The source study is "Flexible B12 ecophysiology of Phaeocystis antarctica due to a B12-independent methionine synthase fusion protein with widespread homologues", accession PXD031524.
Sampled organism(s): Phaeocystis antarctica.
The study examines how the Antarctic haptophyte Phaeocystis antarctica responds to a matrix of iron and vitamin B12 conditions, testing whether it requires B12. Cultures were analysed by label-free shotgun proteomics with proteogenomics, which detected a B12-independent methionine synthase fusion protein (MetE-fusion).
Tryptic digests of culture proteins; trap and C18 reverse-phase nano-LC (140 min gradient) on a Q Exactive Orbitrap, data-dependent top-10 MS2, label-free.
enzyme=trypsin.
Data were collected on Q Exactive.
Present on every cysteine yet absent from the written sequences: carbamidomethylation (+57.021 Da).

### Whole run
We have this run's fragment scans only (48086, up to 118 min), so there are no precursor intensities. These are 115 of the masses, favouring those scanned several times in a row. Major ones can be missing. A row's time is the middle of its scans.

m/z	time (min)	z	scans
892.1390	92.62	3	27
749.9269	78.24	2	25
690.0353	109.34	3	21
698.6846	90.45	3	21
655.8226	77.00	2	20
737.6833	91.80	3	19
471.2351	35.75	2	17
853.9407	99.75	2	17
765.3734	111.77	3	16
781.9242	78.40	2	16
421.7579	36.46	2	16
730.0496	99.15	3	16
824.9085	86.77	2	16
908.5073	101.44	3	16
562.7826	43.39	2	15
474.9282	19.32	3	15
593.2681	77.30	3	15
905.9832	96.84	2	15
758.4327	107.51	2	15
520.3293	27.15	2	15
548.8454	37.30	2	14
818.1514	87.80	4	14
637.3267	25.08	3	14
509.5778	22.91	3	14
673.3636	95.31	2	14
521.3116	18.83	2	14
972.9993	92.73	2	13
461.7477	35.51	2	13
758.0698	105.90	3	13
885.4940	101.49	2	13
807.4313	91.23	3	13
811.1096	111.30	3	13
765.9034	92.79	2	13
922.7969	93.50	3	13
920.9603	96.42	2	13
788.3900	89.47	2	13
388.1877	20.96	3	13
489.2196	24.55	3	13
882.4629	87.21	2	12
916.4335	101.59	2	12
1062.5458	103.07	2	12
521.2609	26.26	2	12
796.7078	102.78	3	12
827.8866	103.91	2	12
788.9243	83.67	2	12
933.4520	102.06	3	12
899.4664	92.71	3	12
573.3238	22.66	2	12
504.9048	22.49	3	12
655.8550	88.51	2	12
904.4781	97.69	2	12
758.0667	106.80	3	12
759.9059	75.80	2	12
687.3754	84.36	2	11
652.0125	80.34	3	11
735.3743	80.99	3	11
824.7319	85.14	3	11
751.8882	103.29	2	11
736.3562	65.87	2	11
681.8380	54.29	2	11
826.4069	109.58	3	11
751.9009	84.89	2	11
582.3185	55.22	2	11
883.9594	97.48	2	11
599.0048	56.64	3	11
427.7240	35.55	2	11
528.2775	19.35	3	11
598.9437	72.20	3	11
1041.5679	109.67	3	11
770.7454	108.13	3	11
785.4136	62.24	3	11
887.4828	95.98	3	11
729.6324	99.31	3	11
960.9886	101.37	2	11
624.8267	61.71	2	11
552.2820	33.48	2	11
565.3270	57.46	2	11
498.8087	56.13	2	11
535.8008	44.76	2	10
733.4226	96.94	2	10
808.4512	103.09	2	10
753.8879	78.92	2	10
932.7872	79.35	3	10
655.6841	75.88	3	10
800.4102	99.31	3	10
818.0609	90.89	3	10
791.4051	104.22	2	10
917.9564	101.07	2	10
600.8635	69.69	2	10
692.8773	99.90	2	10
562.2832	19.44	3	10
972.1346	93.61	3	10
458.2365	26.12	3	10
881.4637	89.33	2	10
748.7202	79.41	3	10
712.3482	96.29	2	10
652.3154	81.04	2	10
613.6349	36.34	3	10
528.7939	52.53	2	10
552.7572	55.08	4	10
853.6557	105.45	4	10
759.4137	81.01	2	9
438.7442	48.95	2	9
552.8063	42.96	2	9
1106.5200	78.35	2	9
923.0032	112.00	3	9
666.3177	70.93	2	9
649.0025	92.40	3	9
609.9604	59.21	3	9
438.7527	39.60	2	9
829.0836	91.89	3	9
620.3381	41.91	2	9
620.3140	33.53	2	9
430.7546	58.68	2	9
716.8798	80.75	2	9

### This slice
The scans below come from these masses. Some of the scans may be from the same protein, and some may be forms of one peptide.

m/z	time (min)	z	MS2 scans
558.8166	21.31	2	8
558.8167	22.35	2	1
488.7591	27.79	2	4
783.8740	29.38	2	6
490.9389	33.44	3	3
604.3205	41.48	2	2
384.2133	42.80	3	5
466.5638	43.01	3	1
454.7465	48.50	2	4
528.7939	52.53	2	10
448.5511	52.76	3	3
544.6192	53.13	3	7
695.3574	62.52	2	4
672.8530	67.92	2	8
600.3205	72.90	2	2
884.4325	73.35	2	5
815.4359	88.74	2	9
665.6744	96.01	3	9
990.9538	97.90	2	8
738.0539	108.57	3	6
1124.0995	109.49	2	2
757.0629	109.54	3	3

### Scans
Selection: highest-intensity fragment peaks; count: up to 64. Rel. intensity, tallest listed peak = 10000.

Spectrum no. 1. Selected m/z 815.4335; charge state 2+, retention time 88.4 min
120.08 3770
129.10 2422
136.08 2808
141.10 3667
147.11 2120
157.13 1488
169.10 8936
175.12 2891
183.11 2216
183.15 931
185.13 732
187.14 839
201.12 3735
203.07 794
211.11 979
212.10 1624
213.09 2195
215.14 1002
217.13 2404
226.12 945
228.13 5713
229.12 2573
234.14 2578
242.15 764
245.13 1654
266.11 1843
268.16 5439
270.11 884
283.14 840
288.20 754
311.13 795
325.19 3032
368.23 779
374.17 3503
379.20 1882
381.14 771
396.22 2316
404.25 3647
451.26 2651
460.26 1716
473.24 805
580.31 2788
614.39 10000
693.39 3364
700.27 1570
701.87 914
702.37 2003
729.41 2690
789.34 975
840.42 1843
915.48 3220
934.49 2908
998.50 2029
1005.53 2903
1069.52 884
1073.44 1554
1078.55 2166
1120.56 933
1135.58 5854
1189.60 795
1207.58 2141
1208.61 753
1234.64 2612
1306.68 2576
Ions assigned: 147.11 y1 +K; 234.14 y2 +S; 404.25 y4 +GL; 614.39 y6 +PI; 729.41 y7 +D; 915.48 y8 +W; 1078.55 y9 +Y; 1135.58 y10 +G; 1234.64 y11 +V; 701.87 y13^2 +PA; 228.13 b2 +LN; 325.19 b3 +P; 396.22 b4 +A; 129.10 y1-H2O; 211.11 b2-NH3; 379.20 b4-NH3; 1208.61 b11-H2O; 368.23 a4; 268.16 PAV internal; 283.14 NPA internal; 136.08 imm. Y
Candidate: LNPAVGYWDPIGLSK
Probability: 0.99
Other contenders: n/a

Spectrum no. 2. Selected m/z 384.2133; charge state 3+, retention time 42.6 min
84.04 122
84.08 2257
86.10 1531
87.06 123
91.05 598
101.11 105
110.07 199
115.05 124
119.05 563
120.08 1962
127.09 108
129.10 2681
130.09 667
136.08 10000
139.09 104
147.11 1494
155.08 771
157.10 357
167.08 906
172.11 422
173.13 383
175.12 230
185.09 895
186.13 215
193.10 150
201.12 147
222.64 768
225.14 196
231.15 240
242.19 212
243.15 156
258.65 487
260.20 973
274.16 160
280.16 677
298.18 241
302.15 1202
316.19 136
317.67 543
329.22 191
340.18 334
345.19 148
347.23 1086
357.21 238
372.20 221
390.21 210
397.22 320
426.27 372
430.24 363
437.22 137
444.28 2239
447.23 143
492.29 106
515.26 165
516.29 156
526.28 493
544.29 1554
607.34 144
Ions assigned: 147.11 y1 +K; 260.20 y2 +L; 347.23 y3 +S; 444.28 y4 +P; 222.64 y4^2; 607.34 y5 +Y; 115.05 b2 +GG; 243.15 b3 +K; 397.22 b5 +PG; 544.29 b6 +F; 129.10 y1-H2O; 130.09 y1-NH3; 242.19 y2-H2O; 329.22 y3-H2O; 426.27 y4-H2O; 225.14 b3-H2O; 526.28 b6-H2O; 437.22 b9-H2O^2; 87.06 a2; 516.29 a6; 127.09 PG-CO internal; 155.08 PG internal; 157.10 PS-CO internal; 167.08 PS-H2O internal; 173.13 SL-CO internal; 185.09 PS internal; 186.13 GK internal; 201.12 SL internal; 280.16 PSL-H2O internal; 298.18 PSL internal; 302.15 PGF internal; 430.24 KPGF internal; 84.08 imm. K-NH3; 86.10 imm. L/I; 101.11 imm. K; 120.08 imm. F; 136.08 imm. Y
Candidate: GGKPGFYPSLK
Probability: 0.99
Other contenders: n/a

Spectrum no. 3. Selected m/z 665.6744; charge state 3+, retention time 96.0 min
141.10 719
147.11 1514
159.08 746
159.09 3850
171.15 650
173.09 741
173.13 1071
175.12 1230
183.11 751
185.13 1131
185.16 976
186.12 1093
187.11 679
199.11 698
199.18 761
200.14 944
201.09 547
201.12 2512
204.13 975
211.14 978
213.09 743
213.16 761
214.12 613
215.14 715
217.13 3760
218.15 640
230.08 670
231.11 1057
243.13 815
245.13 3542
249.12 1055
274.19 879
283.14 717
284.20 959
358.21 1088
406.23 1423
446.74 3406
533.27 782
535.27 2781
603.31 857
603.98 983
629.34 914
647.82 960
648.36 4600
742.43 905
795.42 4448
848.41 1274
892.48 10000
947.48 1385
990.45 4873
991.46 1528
Ions assigned: 147.11 y1 +K; 218.15 y2 +A; 406.23 y4 +TS; 535.27 y5 +E; 795.42 y7 +FL; 892.48 y8 +P; 446.74 y8^2; 186.12 b2 +GK; 533.27 b5 +EFA; 990.45 b9; 200.14 y2-H2O; 201.12 y2-NH3; 211.14 IP internal; 215.14 LE-CO internal; 217.13 PF-CO internal; 230.08 DN internal; 243.13 LE internal; 245.13 PF internal; 358.21 IPF internal
Candidate: GKEFADNLDIPFLETSAK
Probability: 0.99
Other contenders: n/a

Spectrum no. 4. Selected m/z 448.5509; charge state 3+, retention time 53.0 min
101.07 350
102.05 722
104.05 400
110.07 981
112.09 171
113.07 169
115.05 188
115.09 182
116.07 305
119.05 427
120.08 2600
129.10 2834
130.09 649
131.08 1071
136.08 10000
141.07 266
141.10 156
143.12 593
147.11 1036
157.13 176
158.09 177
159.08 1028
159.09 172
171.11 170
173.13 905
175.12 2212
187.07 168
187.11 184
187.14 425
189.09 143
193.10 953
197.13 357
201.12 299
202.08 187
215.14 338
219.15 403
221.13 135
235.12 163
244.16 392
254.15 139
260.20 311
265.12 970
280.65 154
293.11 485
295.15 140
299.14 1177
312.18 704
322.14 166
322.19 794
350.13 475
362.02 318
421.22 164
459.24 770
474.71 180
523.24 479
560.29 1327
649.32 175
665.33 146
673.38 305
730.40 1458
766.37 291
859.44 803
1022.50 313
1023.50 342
Ions assigned: 175.12 y1 +R; 312.18 y2 +H; 459.24 y3 +F; 560.29 y4 +T; 280.65 y4^2; 673.38 y5 +L; 730.40 y6 +G; 859.44 y7 +E; 1022.50 y8 +Y; 159.08 b2 +TG; 322.14 b3 +Y; 158.09 y1-NH3; 295.15 y2-NH3; 421.22 y7-H2O^2; 141.07 b2-H2O; 131.08 a2; 143.12 GL-CO internal; 171.11 GL internal; 187.07 EG internal; 187.14 LT-CO internal; 197.13 LT-H2O internal; 215.14 LT internal; 265.12 YE-CO internal; 293.11 YE internal; 350.13 YEG internal; 102.05 imm. E; 110.07 imm. H; 112.09 imm. R-NH3; 120.08 imm. F; 136.08 imm. Y; 1023.50 y8 M+1
Candidate: TGYYEGLTFHR
Probability: 0.99
Other contenders: n/a

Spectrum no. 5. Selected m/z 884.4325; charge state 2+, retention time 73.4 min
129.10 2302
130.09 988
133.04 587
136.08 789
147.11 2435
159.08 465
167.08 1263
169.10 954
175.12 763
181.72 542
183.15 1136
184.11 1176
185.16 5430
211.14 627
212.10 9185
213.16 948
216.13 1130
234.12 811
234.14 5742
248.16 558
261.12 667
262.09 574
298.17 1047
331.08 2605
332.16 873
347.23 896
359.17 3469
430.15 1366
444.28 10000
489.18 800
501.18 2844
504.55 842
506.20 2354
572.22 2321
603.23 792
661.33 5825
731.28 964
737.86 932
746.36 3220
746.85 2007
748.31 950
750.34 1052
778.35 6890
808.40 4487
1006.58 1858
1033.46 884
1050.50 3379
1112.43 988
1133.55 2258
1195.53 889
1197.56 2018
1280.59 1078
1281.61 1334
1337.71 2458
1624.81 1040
Ions assigned: 147.11 y1 +K; 234.14 y2 +S; 347.23 y3 +L; 444.28 y4 +P; 661.33 y6 +GC; 808.40 y7 +F; 1050.50 y9 +NQ; 778.35 y13^2; 213.16 b2 +VI; 129.10 y1-H2O; 130.09 y1-NH3; 216.13 y2-H2O; 1133.55 y10-CH4SO; 185.16 a2; 183.15 IP-CO internal; 184.11 PN-CO internal; 211.14 IP internal; 212.10 PN internal; 262.09 M[+15.9949]N internal; 298.17 PLS internal; 359.17 PNF internal; 506.20 PNFM[+15.9949] internal; 748.31 PNFM[+15.9949]NQ internal; 133.04 imm. C(cam)
Candidate: VIPNFM[+15.9949]NQFGCPLSK
Probability: 0.99
Other contenders: n/a

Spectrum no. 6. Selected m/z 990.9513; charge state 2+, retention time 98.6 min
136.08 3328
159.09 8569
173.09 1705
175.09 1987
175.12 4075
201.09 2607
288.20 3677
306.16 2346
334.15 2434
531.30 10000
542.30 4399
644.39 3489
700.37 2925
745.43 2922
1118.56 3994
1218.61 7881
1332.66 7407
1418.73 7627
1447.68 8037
Ions assigned: 175.12 y1 +R; 288.20 y2 +L; 531.30 y4 +GW; 644.39 y5 +I; 745.43 y6 +T; 1218.61 y10; 1332.66 y11 +N; 1447.68 y12 +D; 201.09 b2 +AE; 173.09 a2; 159.09 imm. W
Candidate: AEFWDNTNEETIGWLR
Probability: 0.90
Other contenders: n/a

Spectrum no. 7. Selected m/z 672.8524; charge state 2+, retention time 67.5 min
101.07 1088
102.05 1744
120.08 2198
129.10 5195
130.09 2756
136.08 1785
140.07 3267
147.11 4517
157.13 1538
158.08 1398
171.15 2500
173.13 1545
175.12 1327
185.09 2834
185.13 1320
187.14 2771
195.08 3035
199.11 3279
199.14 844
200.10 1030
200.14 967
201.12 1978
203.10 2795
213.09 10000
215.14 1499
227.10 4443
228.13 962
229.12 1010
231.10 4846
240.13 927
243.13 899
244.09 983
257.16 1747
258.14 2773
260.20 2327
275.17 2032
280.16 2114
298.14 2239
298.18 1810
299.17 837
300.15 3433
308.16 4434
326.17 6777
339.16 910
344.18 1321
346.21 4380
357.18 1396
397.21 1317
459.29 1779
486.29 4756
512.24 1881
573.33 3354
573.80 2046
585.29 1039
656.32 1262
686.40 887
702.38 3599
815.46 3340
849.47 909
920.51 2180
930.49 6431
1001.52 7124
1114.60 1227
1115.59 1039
Ions assigned: 147.11 y1 +K; 275.17 y2 +Q; 346.21 y3 +A; 459.29 y4 +L; 573.33 y5 +N; 702.38 y6 +E; 815.46 y7 +L; 930.49 y8 +D; 1001.52 y9 +A; 1114.60 y10 +I; 231.10 b2 +ET; 344.18 b3 +I; 129.10 y1-H2O; 130.09 y1-NH3; 257.16 y2-H2O; 258.14 y2-NH3; 213.09 b2-H2O; 326.17 b3-H2O; 397.21 b4-H2O; 512.24 b5-H2O; 102.05 a1; 203.10 a2; 157.13 IA-CO internal; 185.13 IA internal; 187.14 TI-CO internal; 200.10 AQ internal; 200.14 NL-CO internal; 201.12 DL-CO internal; 215.14 TI internal; 228.13 NL internal; 229.12 DL internal; 243.13 LE internal; 244.09 EN internal; 299.17 NLA internal; 300.15 IAD internal; 339.16 LEN-H2O internal; 357.18 LEN internal; 101.07 imm. Q
Candidate: ETIADLENLAQK
Probability: 0.99
Other contenders: n/a

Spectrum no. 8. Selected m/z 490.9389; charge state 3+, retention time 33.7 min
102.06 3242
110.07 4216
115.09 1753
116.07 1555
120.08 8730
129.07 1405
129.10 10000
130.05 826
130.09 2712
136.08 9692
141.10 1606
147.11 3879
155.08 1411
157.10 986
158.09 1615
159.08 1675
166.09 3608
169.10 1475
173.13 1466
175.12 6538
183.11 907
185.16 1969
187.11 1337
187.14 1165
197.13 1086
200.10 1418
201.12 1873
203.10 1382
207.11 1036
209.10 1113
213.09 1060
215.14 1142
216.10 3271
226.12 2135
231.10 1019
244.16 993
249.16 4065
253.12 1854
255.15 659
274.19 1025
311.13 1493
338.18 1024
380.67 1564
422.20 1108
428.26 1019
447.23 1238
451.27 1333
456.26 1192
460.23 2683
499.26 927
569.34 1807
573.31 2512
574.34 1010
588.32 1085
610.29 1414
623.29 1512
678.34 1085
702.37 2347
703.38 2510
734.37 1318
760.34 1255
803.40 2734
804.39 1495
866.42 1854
Ions assigned: 175.12 y1 +R; 460.23 y4 +NNG; 573.31 y5 +I; 803.40 y7 +TE; 456.26 b4; 569.34 b5 +L; 158.09 y1-NH3; 120.08 b2-H2O^2; 428.26 a4; 102.06 imm. E
Candidate: KQAQLVTEINNGR
Probability: 0.99
Other contenders: n/a

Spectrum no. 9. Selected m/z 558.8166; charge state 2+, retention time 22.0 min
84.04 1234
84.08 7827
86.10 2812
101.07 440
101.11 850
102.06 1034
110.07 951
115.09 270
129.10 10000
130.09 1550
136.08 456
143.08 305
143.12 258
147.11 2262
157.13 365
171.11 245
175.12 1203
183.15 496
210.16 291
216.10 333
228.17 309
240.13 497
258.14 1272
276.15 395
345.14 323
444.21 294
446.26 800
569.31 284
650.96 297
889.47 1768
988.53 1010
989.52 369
Ions assigned: 147.11 y1 +K; 276.15 y2 +E; 446.26 y4 +GI; 889.47 y8; 988.53 y9 +V; 228.17 b2 +KV; 129.10 y1-H2O; 130.09 y1-NH3; 258.14 y2-H2O; 210.16 b2-H2O; 101.11 a1; 345.14 SQE internal; 444.21 VSQE internal; 84.04 imm. E-H2O; 84.08 imm. K-NH3; 86.10 imm. L/I; 101.07 imm. Q; 102.06 imm. E
Candidate: KVSQEVGIEK
Probability: 0.99
Other contenders: n/a

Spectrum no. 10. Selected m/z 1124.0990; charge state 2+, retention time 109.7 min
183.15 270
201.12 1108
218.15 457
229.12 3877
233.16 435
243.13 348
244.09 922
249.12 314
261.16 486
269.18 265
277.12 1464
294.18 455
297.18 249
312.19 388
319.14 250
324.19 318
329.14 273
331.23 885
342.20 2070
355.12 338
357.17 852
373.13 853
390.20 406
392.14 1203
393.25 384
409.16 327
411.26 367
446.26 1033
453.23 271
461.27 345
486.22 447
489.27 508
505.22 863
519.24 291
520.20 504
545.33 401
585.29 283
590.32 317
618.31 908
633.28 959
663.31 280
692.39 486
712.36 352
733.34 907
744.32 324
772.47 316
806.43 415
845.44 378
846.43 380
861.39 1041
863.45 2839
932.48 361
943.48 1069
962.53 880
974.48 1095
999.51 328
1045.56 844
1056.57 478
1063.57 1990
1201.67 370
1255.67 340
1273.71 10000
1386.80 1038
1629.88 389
Ions assigned: 218.15 y2 +AK; 331.23 y3 +L; 446.26 y4 +D; 545.33 y5 +V; 692.39 y6 +F; 806.43 y7 +N; 863.45 y8 +G; 962.53 y9 +V; 1063.57 y10 +T; 1273.71 y12 +PI; 1386.80 y13 +L; 1629.88 y15 +DQ; 229.12 b2 +VE; 342.20 b3 +L; 489.27 b4 +F; 618.31 b5 +E; 733.34 b6 +D; 861.39 b7 +Q; 974.48 b8 +L; 845.44 y8-H2O; 846.43 y8-NH3; 1045.56 y10-H2O; 324.19 b3-H2O; 201.12 a2; 461.27 a4; 590.32 a5; 233.16 LF-CO internal; 243.13 EL internal; 244.09 DQ internal; 249.12 FE-CO internal; 261.16 LF internal; 277.12 FE internal; 294.18 PIT-H2O internal; 312.19 PIT internal; 319.14 GNF internal; 355.12 EDQ-H2O internal; 357.17 DQL internal; 373.13 EDQ internal; 390.20 ELF internal; 392.14 FED internal; 411.26 PITV internal; 486.22 EDQL internal; 505.22 LFED internal; 519.24 ELFE internal; 520.20 FEDQ internal
Candidate: VELFEDQLPITVGNFVDLAK
Probability: 0.99
Other contenders: n/a

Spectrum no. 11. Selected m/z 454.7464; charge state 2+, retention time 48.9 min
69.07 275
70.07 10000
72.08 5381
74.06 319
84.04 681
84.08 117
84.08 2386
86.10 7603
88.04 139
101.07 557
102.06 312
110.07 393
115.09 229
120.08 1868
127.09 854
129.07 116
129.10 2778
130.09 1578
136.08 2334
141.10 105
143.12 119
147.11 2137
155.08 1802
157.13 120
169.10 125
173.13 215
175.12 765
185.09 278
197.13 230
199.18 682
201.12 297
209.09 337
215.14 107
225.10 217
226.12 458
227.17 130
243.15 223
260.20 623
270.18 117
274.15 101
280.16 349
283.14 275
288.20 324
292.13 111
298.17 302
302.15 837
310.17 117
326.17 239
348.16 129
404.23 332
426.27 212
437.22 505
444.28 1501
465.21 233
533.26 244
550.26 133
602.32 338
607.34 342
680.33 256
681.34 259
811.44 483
Compared with scan 2, the neutral mass is about 242.14 Da lighter. Recurring here: scan 2's y1, y2, y4 and y5. Moved by the same mass: that scan's b5 to 155.08 (b2 here), b6 to 302.15 (b3 here).
Ions assigned: 147.11 y1 +K; 260.20 y2 +L; 444.28 y4 +PS; 607.34 y5 +Y; 811.44 y7 +GF; 155.08 b2 +PG; 302.15 b3 +F; 465.21 b4 +Y; 129.10 y1-H2O; 130.09 y1-NH3; 426.27 y4-H2O; 127.09 a2; 274.15 a3; 437.22 a4; 173.13 SL-CO internal; 185.09 PS internal; 201.12 SL internal; 280.16 PSL-H2O internal; 298.17 PSL internal; 348.16 YPS internal; 70.07 imm. P; 84.08 imm. K-NH3; 86.10 imm. L/I; 120.08 imm. F; 136.08 imm. Y
Candidate: PGFYPSLK
Probability: 0.99
Other contenders: n/a

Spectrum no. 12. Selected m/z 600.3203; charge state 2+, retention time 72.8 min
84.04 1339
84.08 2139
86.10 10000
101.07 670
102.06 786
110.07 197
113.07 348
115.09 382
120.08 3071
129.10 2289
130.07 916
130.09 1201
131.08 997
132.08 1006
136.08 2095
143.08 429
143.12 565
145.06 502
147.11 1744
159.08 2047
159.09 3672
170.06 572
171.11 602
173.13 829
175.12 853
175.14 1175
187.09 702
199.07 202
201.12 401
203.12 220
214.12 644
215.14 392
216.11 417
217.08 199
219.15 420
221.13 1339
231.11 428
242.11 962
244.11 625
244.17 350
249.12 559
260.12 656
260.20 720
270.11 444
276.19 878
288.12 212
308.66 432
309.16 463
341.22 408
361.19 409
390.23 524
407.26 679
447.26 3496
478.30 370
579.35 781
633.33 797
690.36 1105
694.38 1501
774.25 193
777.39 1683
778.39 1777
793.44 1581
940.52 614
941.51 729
Ions assigned: 147.11 y1 +K; 260.20 y2 +L; 407.26 y3 +F; 478.30 y4 +A; 579.35 y5 +T; 694.38 y6 +D; 793.44 y7 +V; 940.52 y8 +F; 159.08 b2 +TG; 260.12 b3 +T; 129.10 y1-H2O; 130.09 y1-NH3; 390.23 y3-NH3; 242.11 b3-H2O; 131.08 a2; 270.11 DTA-H2O internal; 288.12 DTA internal; 84.08 imm. K-NH3; 86.10 imm. L/I; 120.08 imm. F
Candidate: TGTFVDTAFLK
Probability: 0.99
Other contenders: n/a

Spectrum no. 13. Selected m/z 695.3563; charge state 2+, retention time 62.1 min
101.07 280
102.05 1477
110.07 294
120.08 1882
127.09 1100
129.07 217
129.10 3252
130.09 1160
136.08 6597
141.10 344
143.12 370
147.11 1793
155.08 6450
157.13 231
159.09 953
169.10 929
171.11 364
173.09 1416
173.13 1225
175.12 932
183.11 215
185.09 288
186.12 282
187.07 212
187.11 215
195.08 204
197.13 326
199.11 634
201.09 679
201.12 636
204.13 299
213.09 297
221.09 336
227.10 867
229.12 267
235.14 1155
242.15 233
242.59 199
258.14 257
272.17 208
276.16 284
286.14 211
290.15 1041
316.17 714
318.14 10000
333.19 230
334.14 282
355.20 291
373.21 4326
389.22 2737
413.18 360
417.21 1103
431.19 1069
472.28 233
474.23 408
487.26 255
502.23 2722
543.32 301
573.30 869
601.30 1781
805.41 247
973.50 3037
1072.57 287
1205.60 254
Ions assigned: 147.11 y1 +K; 276.16 y2 +E; 373.21 y3 +P; 472.28 y4 +V; 543.32 y5 +A; 805.41 y7 +FD; 973.50 y9 +PA; 487.26 y9^2; 1072.57 y10 +V; 155.08 b2 +PG; 318.14 b3 +Y; 417.21 b4 +V; 129.10 y1-H2O; 130.09 y1-NH3; 258.14 y2-H2O; 355.20 y3-H2O; 127.09 a2; 290.15 a3; 389.22 a4; 141.10 PA-CO internal; 143.12 AV-CO internal; 169.10 PA internal; 171.11 AV internal; 187.07 DA internal; 197.13 VP internal; 199.11 PE-CO internal; 221.09 GY internal; 227.10 PE internal; 286.14 DAV internal; 316.17 PAF internal; 334.14 AFD internal; 431.19 PAFD internal; 502.23 PAFDA internal; 601.30 PAFDAV internal; 102.05 imm. E; 120.08 imm. F; 136.08 imm. Y
Candidate: PGYVPAFDAVPEK
Probability: 0.99
Other contenders: n/a

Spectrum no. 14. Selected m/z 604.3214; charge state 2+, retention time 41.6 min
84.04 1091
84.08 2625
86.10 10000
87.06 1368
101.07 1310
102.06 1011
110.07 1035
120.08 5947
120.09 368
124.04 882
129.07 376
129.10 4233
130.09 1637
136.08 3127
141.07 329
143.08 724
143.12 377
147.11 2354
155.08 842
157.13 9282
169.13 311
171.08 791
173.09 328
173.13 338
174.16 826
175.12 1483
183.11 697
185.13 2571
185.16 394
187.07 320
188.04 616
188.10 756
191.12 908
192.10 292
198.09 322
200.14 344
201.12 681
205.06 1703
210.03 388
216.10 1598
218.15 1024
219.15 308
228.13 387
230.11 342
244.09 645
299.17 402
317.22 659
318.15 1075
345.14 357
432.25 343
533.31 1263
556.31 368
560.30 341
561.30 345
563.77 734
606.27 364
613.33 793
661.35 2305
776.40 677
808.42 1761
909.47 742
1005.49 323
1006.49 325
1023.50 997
Ions assigned: 147.11 y1 +K; 218.15 y2 +A; 317.22 y3 +V; 432.25 y4 +D; 560.30 y5 +Q; 661.35 y6 +T; 808.42 y7 +F; 909.47 y8 +T; 1023.50 y9 +N; 185.13 b2 +AI; 299.17 b3 +N; 776.40 b7; 129.10 y1-H2O; 130.09 y1-NH3; 200.14 y2-H2O; 201.12 y2-NH3; 1005.49 y9-H2O; 1006.49 y9-NH3; 157.13 a2; 188.10 NT-CO internal; 198.09 NT-H2O internal; 216.10 NT internal; 228.13 IN internal; 230.11 TQ internal; 244.09 QD internal; 345.14 TQD internal; 84.04 imm. Q-NH3; 84.08 imm. K-NH3; 86.10 imm. L/I; 87.06 imm. N; 101.07 imm. Q; 120.08 imm. F
Candidate: AINTFTQDVAK
Probability: 0.99
Other contenders: n/a

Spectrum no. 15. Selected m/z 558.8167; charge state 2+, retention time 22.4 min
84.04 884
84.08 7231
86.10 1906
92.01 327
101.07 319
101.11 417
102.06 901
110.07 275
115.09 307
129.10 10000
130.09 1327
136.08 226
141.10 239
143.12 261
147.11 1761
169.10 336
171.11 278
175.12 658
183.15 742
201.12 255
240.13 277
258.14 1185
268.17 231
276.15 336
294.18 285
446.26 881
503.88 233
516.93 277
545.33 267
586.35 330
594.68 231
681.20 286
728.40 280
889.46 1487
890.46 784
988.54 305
Same precursor as scan 9 and at about the same time. The peaks in common include that scan's y1, y2, y4, y8 and y9.
Ions assigned: 147.11 y1 +K; 276.15 y2 +E; 446.26 y4 +GI; 545.33 y5 +V; 889.46 y8 +SQE; 988.54 y9 +V; 728.40 b7; 129.10 y1-H2O; 130.09 y1-NH3; 258.14 y2-H2O; 101.11 a1; 84.04 imm. E-H2O; 84.08 imm. K-NH3; 86.10 imm. L/I; 101.07 imm. Q; 102.06 imm. E
Candidate: KVSQEVGIEK
Probability: 0.99
Other contenders: n/a

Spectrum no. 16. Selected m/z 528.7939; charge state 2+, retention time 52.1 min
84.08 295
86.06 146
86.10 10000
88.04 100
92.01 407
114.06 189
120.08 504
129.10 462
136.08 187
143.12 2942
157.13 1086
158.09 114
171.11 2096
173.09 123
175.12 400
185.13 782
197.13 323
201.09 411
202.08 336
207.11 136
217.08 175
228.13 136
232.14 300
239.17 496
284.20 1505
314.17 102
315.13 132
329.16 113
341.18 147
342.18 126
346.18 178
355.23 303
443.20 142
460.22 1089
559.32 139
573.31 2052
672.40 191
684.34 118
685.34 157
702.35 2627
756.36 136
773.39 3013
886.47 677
Ions assigned: 175.12 y1 +R; 232.14 y2 +G; 346.18 y3 +N; 460.22 y4 +N; 573.31 y5 +I; 702.35 y6 +E; 773.39 y7 +A; 886.47 y8 +L; 171.11 b2 +GL; 284.20 b3 +L; 355.23 b4 +A; 158.09 y1-NH3; 329.16 y3-NH3; 443.20 y4-NH3; 684.34 y6-H2O; 756.36 y7-NH3; 143.12 a2; 157.13 LA-CO internal; 173.09 AE-CO internal; 185.13 LA internal; 201.09 AE internal; 228.13 IN internal; 314.17 LAE internal; 342.18 INN internal; 86.10 imm. L/I
Candidate: GLLAEINNGR
Probability: 0.99
Other contenders: n/a

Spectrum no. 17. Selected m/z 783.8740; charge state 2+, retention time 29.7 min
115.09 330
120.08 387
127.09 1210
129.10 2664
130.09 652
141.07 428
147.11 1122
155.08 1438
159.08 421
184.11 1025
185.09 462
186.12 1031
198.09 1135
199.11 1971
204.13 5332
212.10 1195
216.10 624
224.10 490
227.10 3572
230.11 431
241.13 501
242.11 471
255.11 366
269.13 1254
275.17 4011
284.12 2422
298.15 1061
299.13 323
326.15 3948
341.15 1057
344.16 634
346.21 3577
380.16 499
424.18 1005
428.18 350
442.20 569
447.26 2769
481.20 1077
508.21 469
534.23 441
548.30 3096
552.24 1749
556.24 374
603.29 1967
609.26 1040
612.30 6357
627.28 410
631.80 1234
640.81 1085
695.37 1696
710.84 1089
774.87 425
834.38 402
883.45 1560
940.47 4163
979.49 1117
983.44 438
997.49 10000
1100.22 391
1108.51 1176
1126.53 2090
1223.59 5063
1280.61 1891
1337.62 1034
Ions assigned: 147.11 y1 +K; 204.13 y2 +G; 275.17 y3 +A; 346.21 y4 +A; 447.26 y5 +T; 548.30 y6 +T; 695.37 y7 +F; 883.45 y9 +TS; 940.47 y10 +G; 997.49 y11 +G; 1126.53 y12 +E; 1223.59 y13 +P; 612.30 y13^2; 1280.61 y14 +G; 640.81 y14^2; 1337.62 y15 +G; 230.11 b3 +AGT; 344.16 b5 +GG; 627.28 b8 +PEG; 129.10 y1-H2O; 130.09 y1-NH3; 186.12 y2-H2O; 979.49 y11-H2O; 603.29 y13-H2O^2; 631.80 y14-H2O^2; 710.84 y16-H2O^2; 212.10 b3-H2O; 269.13 b4-H2O; 326.15 b5-H2O; 552.24 b7-H2O; 609.26 b8-H2O; 774.87 precursor-H2O^2; 127.09 GP-CO internal; 141.07 GT-H2O internal; 155.08 GP internal; 159.08 GT internal; 198.09 GTG-H2O internal; 199.11 PE-CO internal; 216.10 GTG internal; 227.10 PE internal; 284.12 GPE internal; 341.15 GGPE internal; 442.20 PEGGT internal; 120.08 imm. F
Candidate: AGTGGPEGGTSFTTAAGK
Probability: 0.99
Other contenders: n/a

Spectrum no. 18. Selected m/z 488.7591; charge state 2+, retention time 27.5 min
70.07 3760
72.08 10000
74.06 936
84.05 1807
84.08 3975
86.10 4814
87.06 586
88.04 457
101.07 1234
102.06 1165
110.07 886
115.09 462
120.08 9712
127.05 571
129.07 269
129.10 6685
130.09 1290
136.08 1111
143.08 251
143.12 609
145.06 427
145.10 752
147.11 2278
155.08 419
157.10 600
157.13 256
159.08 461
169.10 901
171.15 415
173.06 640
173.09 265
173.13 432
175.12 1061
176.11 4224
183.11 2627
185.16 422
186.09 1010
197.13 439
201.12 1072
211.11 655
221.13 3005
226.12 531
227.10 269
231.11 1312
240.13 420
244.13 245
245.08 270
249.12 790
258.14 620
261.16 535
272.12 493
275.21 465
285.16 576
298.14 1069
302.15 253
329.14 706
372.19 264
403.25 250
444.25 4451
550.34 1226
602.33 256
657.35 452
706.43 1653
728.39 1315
Ions assigned: 147.11 y1 +K; 444.25 y4 +PAE; 657.35 y6 +NV; 728.39 y7 +A; 249.12 b2 +FT; 129.10 y1-H2O; 130.09 y1-NH3; 258.14 y2-H2O; 231.11 b2-H2O; 302.15 b3-H2O; 221.13 a2; 145.10 TA-CO internal; 155.08 TA-H2O internal; 169.10 PA internal; 173.09 TA internal; 186.09 AN internal; 197.13 VP internal; 285.16 ANV internal; 298.14 PAE internal; 70.07 imm. P; 72.08 imm. V; 74.06 imm. T; 84.05 imm. E-H2O; 84.08 imm. K-NH3; 87.06 imm. N; 102.06 imm. E; 120.08 imm. F
Candidate: FTANVPAEK
Probability: 0.99
Other contenders: n/a

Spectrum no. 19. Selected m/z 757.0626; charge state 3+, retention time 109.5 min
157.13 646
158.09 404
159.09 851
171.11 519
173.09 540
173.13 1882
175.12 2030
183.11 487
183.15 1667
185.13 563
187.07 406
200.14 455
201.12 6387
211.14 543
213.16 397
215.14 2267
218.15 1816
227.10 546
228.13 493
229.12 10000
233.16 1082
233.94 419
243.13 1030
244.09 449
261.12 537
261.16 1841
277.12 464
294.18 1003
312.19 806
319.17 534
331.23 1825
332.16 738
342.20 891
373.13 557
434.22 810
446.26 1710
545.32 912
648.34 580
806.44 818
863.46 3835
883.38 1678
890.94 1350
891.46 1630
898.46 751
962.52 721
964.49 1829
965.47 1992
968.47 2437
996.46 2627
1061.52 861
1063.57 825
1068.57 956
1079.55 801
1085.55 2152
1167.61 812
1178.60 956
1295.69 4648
Against scan 10, this peptide measures about 21.98 Da heavier. Recurring here: scan 10's y2, y3, y4, y5, y7, y8, y9 and y10. Moved by the same mass: scan 10's b7 to 883.38, b8 to 996.46.
Ions assigned: 218.15 y2 +AK; 331.23 y3 +L; 446.26 y4 +D; 545.32 y5 +V; 806.44 y7 +NF; 863.46 y8 +G; 962.52 y9 +V; 1063.57 y10 +T; 890.94 y16^2; 964.49 y17^2 +F; 1085.55 y19^2 +EL; 229.12 b2 +VE; 342.20 b3 +L; 883.38 b7; 996.46 b8 +L; 200.14 y2-H2O; 201.12 a2; 157.13 LA-CO internal; 183.15 LP-CO internal; 185.13 LA internal; 211.14 LP internal; 215.14 IT internal; 233.16 LF-CO internal; 243.13 EL internal; 244.09 DQ internal; 261.16 LF internal; 294.18 PIT-H2O internal; 312.19 PIT internal
Candidate: VELFEDQLPITVGNFVDLAK with a sodium ion in place of a proton (+21.982 Da); the site is not settled
Probability: 0.90
Other contenders: n/a

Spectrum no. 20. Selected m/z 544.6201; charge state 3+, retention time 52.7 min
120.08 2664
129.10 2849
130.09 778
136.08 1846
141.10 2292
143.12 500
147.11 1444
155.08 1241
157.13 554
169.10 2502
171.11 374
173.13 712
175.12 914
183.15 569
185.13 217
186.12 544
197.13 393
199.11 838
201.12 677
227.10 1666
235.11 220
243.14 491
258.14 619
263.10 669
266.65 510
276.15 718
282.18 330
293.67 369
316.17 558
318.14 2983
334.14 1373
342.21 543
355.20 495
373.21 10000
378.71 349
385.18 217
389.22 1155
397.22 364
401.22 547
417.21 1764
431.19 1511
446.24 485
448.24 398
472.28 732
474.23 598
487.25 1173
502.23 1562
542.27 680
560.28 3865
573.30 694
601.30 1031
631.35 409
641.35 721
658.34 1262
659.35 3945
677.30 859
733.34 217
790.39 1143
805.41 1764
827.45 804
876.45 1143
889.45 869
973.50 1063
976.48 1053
Relative to scan 13, this peptide measures about 242.14 Da heavier. The peaks in common include scan 13's y1, y2, y3, y4, y7, y9 and y9^2. Shifted by that mass: scan 13's b2 to 397.22 (b5 here), b3 to 560.28 (b6 here), b4 to 659.35 (b7 here).
Ions assigned: 147.11 y1 +K; 276.15 y2 +E; 373.21 y3 +P; 472.28 y4 +V; 658.34 y6 +DA; 805.41 y7 +F; 876.45 y8 +A; 973.50 y9 +P; 487.25 y9^2; 243.14 b3 +GGK; 397.22 b5 +PG; 560.28 b6 +Y; 659.35 b7 +V; 378.71 b8^2 +P; 827.45 b9 +A; 129.10 y1-H2O; 130.09 y1-NH3; 258.14 y2-H2O; 355.20 y3-H2O; 542.27 b6-H2O; 641.35 b7-H2O; 141.10 PA-CO internal; 143.12 AV-CO internal; 155.08 PG internal; 169.10 PA internal; 171.11 AV internal; 186.12 GK internal; 197.13 VP internal; 199.11 PE-CO internal; 227.10 PE internal; 235.11 FD-CO internal; 263.10 FD internal; 318.14 PGY internal; 334.14 AFD internal; 417.21 PGYV internal; 431.19 PAFD internal; 446.24 KPGY internal; 502.23 PAFDA internal; 601.30 PAFDAV internal; 120.08 imm. F; 136.08 imm. Y
Candidate: GGKPGYVPAFDAVPEK
Probability: 0.99
Other contenders: n/a

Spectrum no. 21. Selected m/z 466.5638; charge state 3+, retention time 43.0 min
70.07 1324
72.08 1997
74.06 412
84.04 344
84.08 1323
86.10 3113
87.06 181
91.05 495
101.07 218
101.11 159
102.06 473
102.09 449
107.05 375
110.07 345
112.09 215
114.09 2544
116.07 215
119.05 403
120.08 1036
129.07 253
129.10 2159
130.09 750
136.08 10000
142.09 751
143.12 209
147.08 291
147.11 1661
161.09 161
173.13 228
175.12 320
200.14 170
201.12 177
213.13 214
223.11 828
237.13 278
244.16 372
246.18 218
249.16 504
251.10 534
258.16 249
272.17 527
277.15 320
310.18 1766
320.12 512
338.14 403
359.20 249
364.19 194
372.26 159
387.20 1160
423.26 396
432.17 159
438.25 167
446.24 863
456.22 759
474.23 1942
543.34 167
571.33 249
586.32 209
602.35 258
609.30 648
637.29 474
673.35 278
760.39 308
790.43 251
Ions assigned: none made
Candidate: no peptide assigned

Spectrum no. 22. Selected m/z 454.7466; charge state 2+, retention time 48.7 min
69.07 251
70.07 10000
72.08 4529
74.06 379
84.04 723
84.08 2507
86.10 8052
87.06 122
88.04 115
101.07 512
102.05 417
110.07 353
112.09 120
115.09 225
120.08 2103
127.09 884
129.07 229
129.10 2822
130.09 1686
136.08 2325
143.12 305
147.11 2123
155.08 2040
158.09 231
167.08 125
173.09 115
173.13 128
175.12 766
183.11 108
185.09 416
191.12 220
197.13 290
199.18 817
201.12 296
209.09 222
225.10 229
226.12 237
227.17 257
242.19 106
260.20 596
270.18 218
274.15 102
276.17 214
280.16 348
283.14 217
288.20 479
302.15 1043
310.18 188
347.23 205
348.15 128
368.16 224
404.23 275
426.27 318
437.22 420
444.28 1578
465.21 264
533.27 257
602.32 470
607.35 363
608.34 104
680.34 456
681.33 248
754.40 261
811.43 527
The same precursor as scan 11 and at about the same time. The peaks in common include that scan's b2, b3, b4, y1, y2, y4 and y7.
Ions assigned: 147.11 y1 +K; 260.20 y2 +L; 347.23 y3 +S; 444.28 y4 +P; 811.43 y7 +GFY; 155.08 b2 +PG; 302.15 b3 +F; 465.21 b4 +Y; 129.10 y1-H2O; 130.09 y1-NH3; 242.19 y2-H2O; 426.27 y4-H2O; 127.09 a2; 274.15 a3; 437.22 a4; 167.08 PS-H2O internal; 173.13 SL-CO internal; 183.11 SL-H2O internal; 185.09 PS internal; 201.12 SL internal; 348.15 YPS internal; 368.16 GFY internal; 70.07 imm. P; 84.08 imm. K-NH3; 86.10 imm. L/I; 120.08 imm. F; 136.08 imm. Y
Candidate: PGFYPSLK
Probability: 0.99
Other contenders: n/a

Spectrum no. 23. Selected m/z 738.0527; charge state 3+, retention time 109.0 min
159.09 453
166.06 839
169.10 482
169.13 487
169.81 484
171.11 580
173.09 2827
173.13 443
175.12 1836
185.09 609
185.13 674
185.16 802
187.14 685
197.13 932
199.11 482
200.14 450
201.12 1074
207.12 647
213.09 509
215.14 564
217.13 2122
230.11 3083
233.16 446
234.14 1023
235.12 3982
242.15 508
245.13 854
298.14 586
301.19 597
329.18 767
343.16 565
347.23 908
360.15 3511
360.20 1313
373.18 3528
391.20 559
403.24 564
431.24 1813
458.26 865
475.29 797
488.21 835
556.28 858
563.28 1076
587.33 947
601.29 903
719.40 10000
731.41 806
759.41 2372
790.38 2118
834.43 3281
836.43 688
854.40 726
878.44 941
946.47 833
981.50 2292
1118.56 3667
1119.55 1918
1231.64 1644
Ions assigned: 234.14 y2 +SK; 347.23 y3 +L; 475.29 y4 +Q; 719.40 y6 +PF; 834.43 y7 +D; 981.50 y8 +F; 173.09 b2 +TA; 230.11 b3 +G; 329.18 b4 +V; 563.28 b6 +PH; 759.41 b8 +PV; 1118.56 b11 +PFD; 1231.64 b12 +L; 458.26 y4-NH3; 301.19 a4; 169.13 VP-CO internal; 173.13 LS-CO internal; 185.09 DP-CO internal; 197.13 VP internal; 201.12 LS internal; 207.12 PH-CO internal; 213.09 DP internal; 217.13 PF-CO internal; 235.12 PH internal; 242.15 QL internal; 245.13 PF internal; 360.15 PFD internal; 373.18 PFQ internal; 431.24 VPHP internal; 488.21 DPFQ internal; 556.28 PVPFD internal
Candidate: TAGVPHPVPFDLFDPFQLSK
Probability: 0.99
Other contenders: n/a

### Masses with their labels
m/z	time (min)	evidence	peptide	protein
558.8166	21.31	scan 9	KVSQEVGIEK	rpl19
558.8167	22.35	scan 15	KVSQEVGIEK	rpl19
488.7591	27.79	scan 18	FTANVPAEK	Chloroplast light harvesting protein (A0A7S0I1R4)
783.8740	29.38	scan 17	AGTGGPEGGTSFTTAAGK	Peptidyl-prolyl cis-trans isomerase (A0A6T7TC19)
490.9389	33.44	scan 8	KQAQLVTEINNGR	Chloroplast light harvesting protein (A0A7S0I1R4)
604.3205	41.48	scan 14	AINTFTQDVAK	Transketolase-like pyrimidine-binding domain-containing protein (A0A6T7SKE6)
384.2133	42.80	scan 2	GGKPGFYPSLK	Chlorophyll a-b binding protein, chloroplastic (A0A7S0I1P5)
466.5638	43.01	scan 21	unlabelled	-
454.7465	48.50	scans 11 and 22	PGFYPSLK	Chlorophyll a-b binding protein, chloroplastic (A0A7S0I1P5)
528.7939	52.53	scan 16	GLLAEINNGR	Chlorophyll a-b binding protein, chloroplastic (A0A7S0I1P5)
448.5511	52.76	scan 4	TGYYEGLTFHR	Peptidyl-prolyl cis-trans isomerase (A0A6T7TC19)
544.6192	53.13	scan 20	GGKPGYVPAFDAVPEK	Chloroplast light harvesting protein (A0A7S0I1R4)
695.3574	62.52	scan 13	PGYVPAFDAVPEK	Chloroplast light harvesting protein (A0A7S0I1R4)
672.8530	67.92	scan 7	ETIADLENLAQK	Chloroplast light harvesting protein (A0A7S0I1R4)
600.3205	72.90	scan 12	TGTFVDTAFLK	Uncharacterized protein (A0A7S0HMK3)
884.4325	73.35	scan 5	VIPNFM[+15.9949]NQFGCPLSK	Peptidyl-prolyl cis-trans isomerase (A0A6T7TC19)
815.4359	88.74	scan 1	LNPAVGYWDPIGLSK	Chloroplast light harvesting protein (A0A7S0I1R4)
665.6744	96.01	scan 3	GKEFADNLDIPFLETSAK	Uncharacterized protein (A0A7S0HMK3)
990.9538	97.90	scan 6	AEFWDNTNEETIGWLR	Chloroplast light harvesting protein (A0A7S0I1R4)
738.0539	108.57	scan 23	TAGVPHPVPFDLFDPFQLSK	a variant or close relative of Chlorophyll a-b binding protein, chloroplastic (A0A7S0I1P5)
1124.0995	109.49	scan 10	VELFEDQLPITVGNFVDLAK	Peptidyl-prolyl cis-trans isomerase (A0A6T7TC19)
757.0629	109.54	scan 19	VELFEDQLPITVGNFVDLAK and a sodium ion in place of a proton (+21.982 Da), position not fixed by the fragments	Peptidyl-prolyl cis-trans isomerase (A0A6T7TC19)

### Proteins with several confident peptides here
- Scans 1, 6, 7, 8, 13, 18 and 20: 7 peptides of Chloroplast light harvesting protein (PANT1444_LOCUS19398, A0A7S0I1R4). These scans cover residues 31-73, 151-166 and 181-202 of its 209 residues.
- Scans 2, 11, 16, 22 and 23: 4 peptides of Chlorophyll a-b binding protein, chloroplastic (PANT1444_LOCUS19392, A0A7S0I1P5) or of its close relatives.
- Scans 3 and 12: 2 peptides of Uncharacterized protein (PANT1444_LOCUS11484, A0A7S0HMK3). These scans cover residues 157-185 of its 219 residues.
- Scans 4, 5, 10, 17 and 19: 4 peptides of Peptidyl-prolyl cis-trans isomerase (PANT1444_LOCUS16962, A0A6T7TC19). These scans cover residues 49-94 and 101-118 of its 218 residues.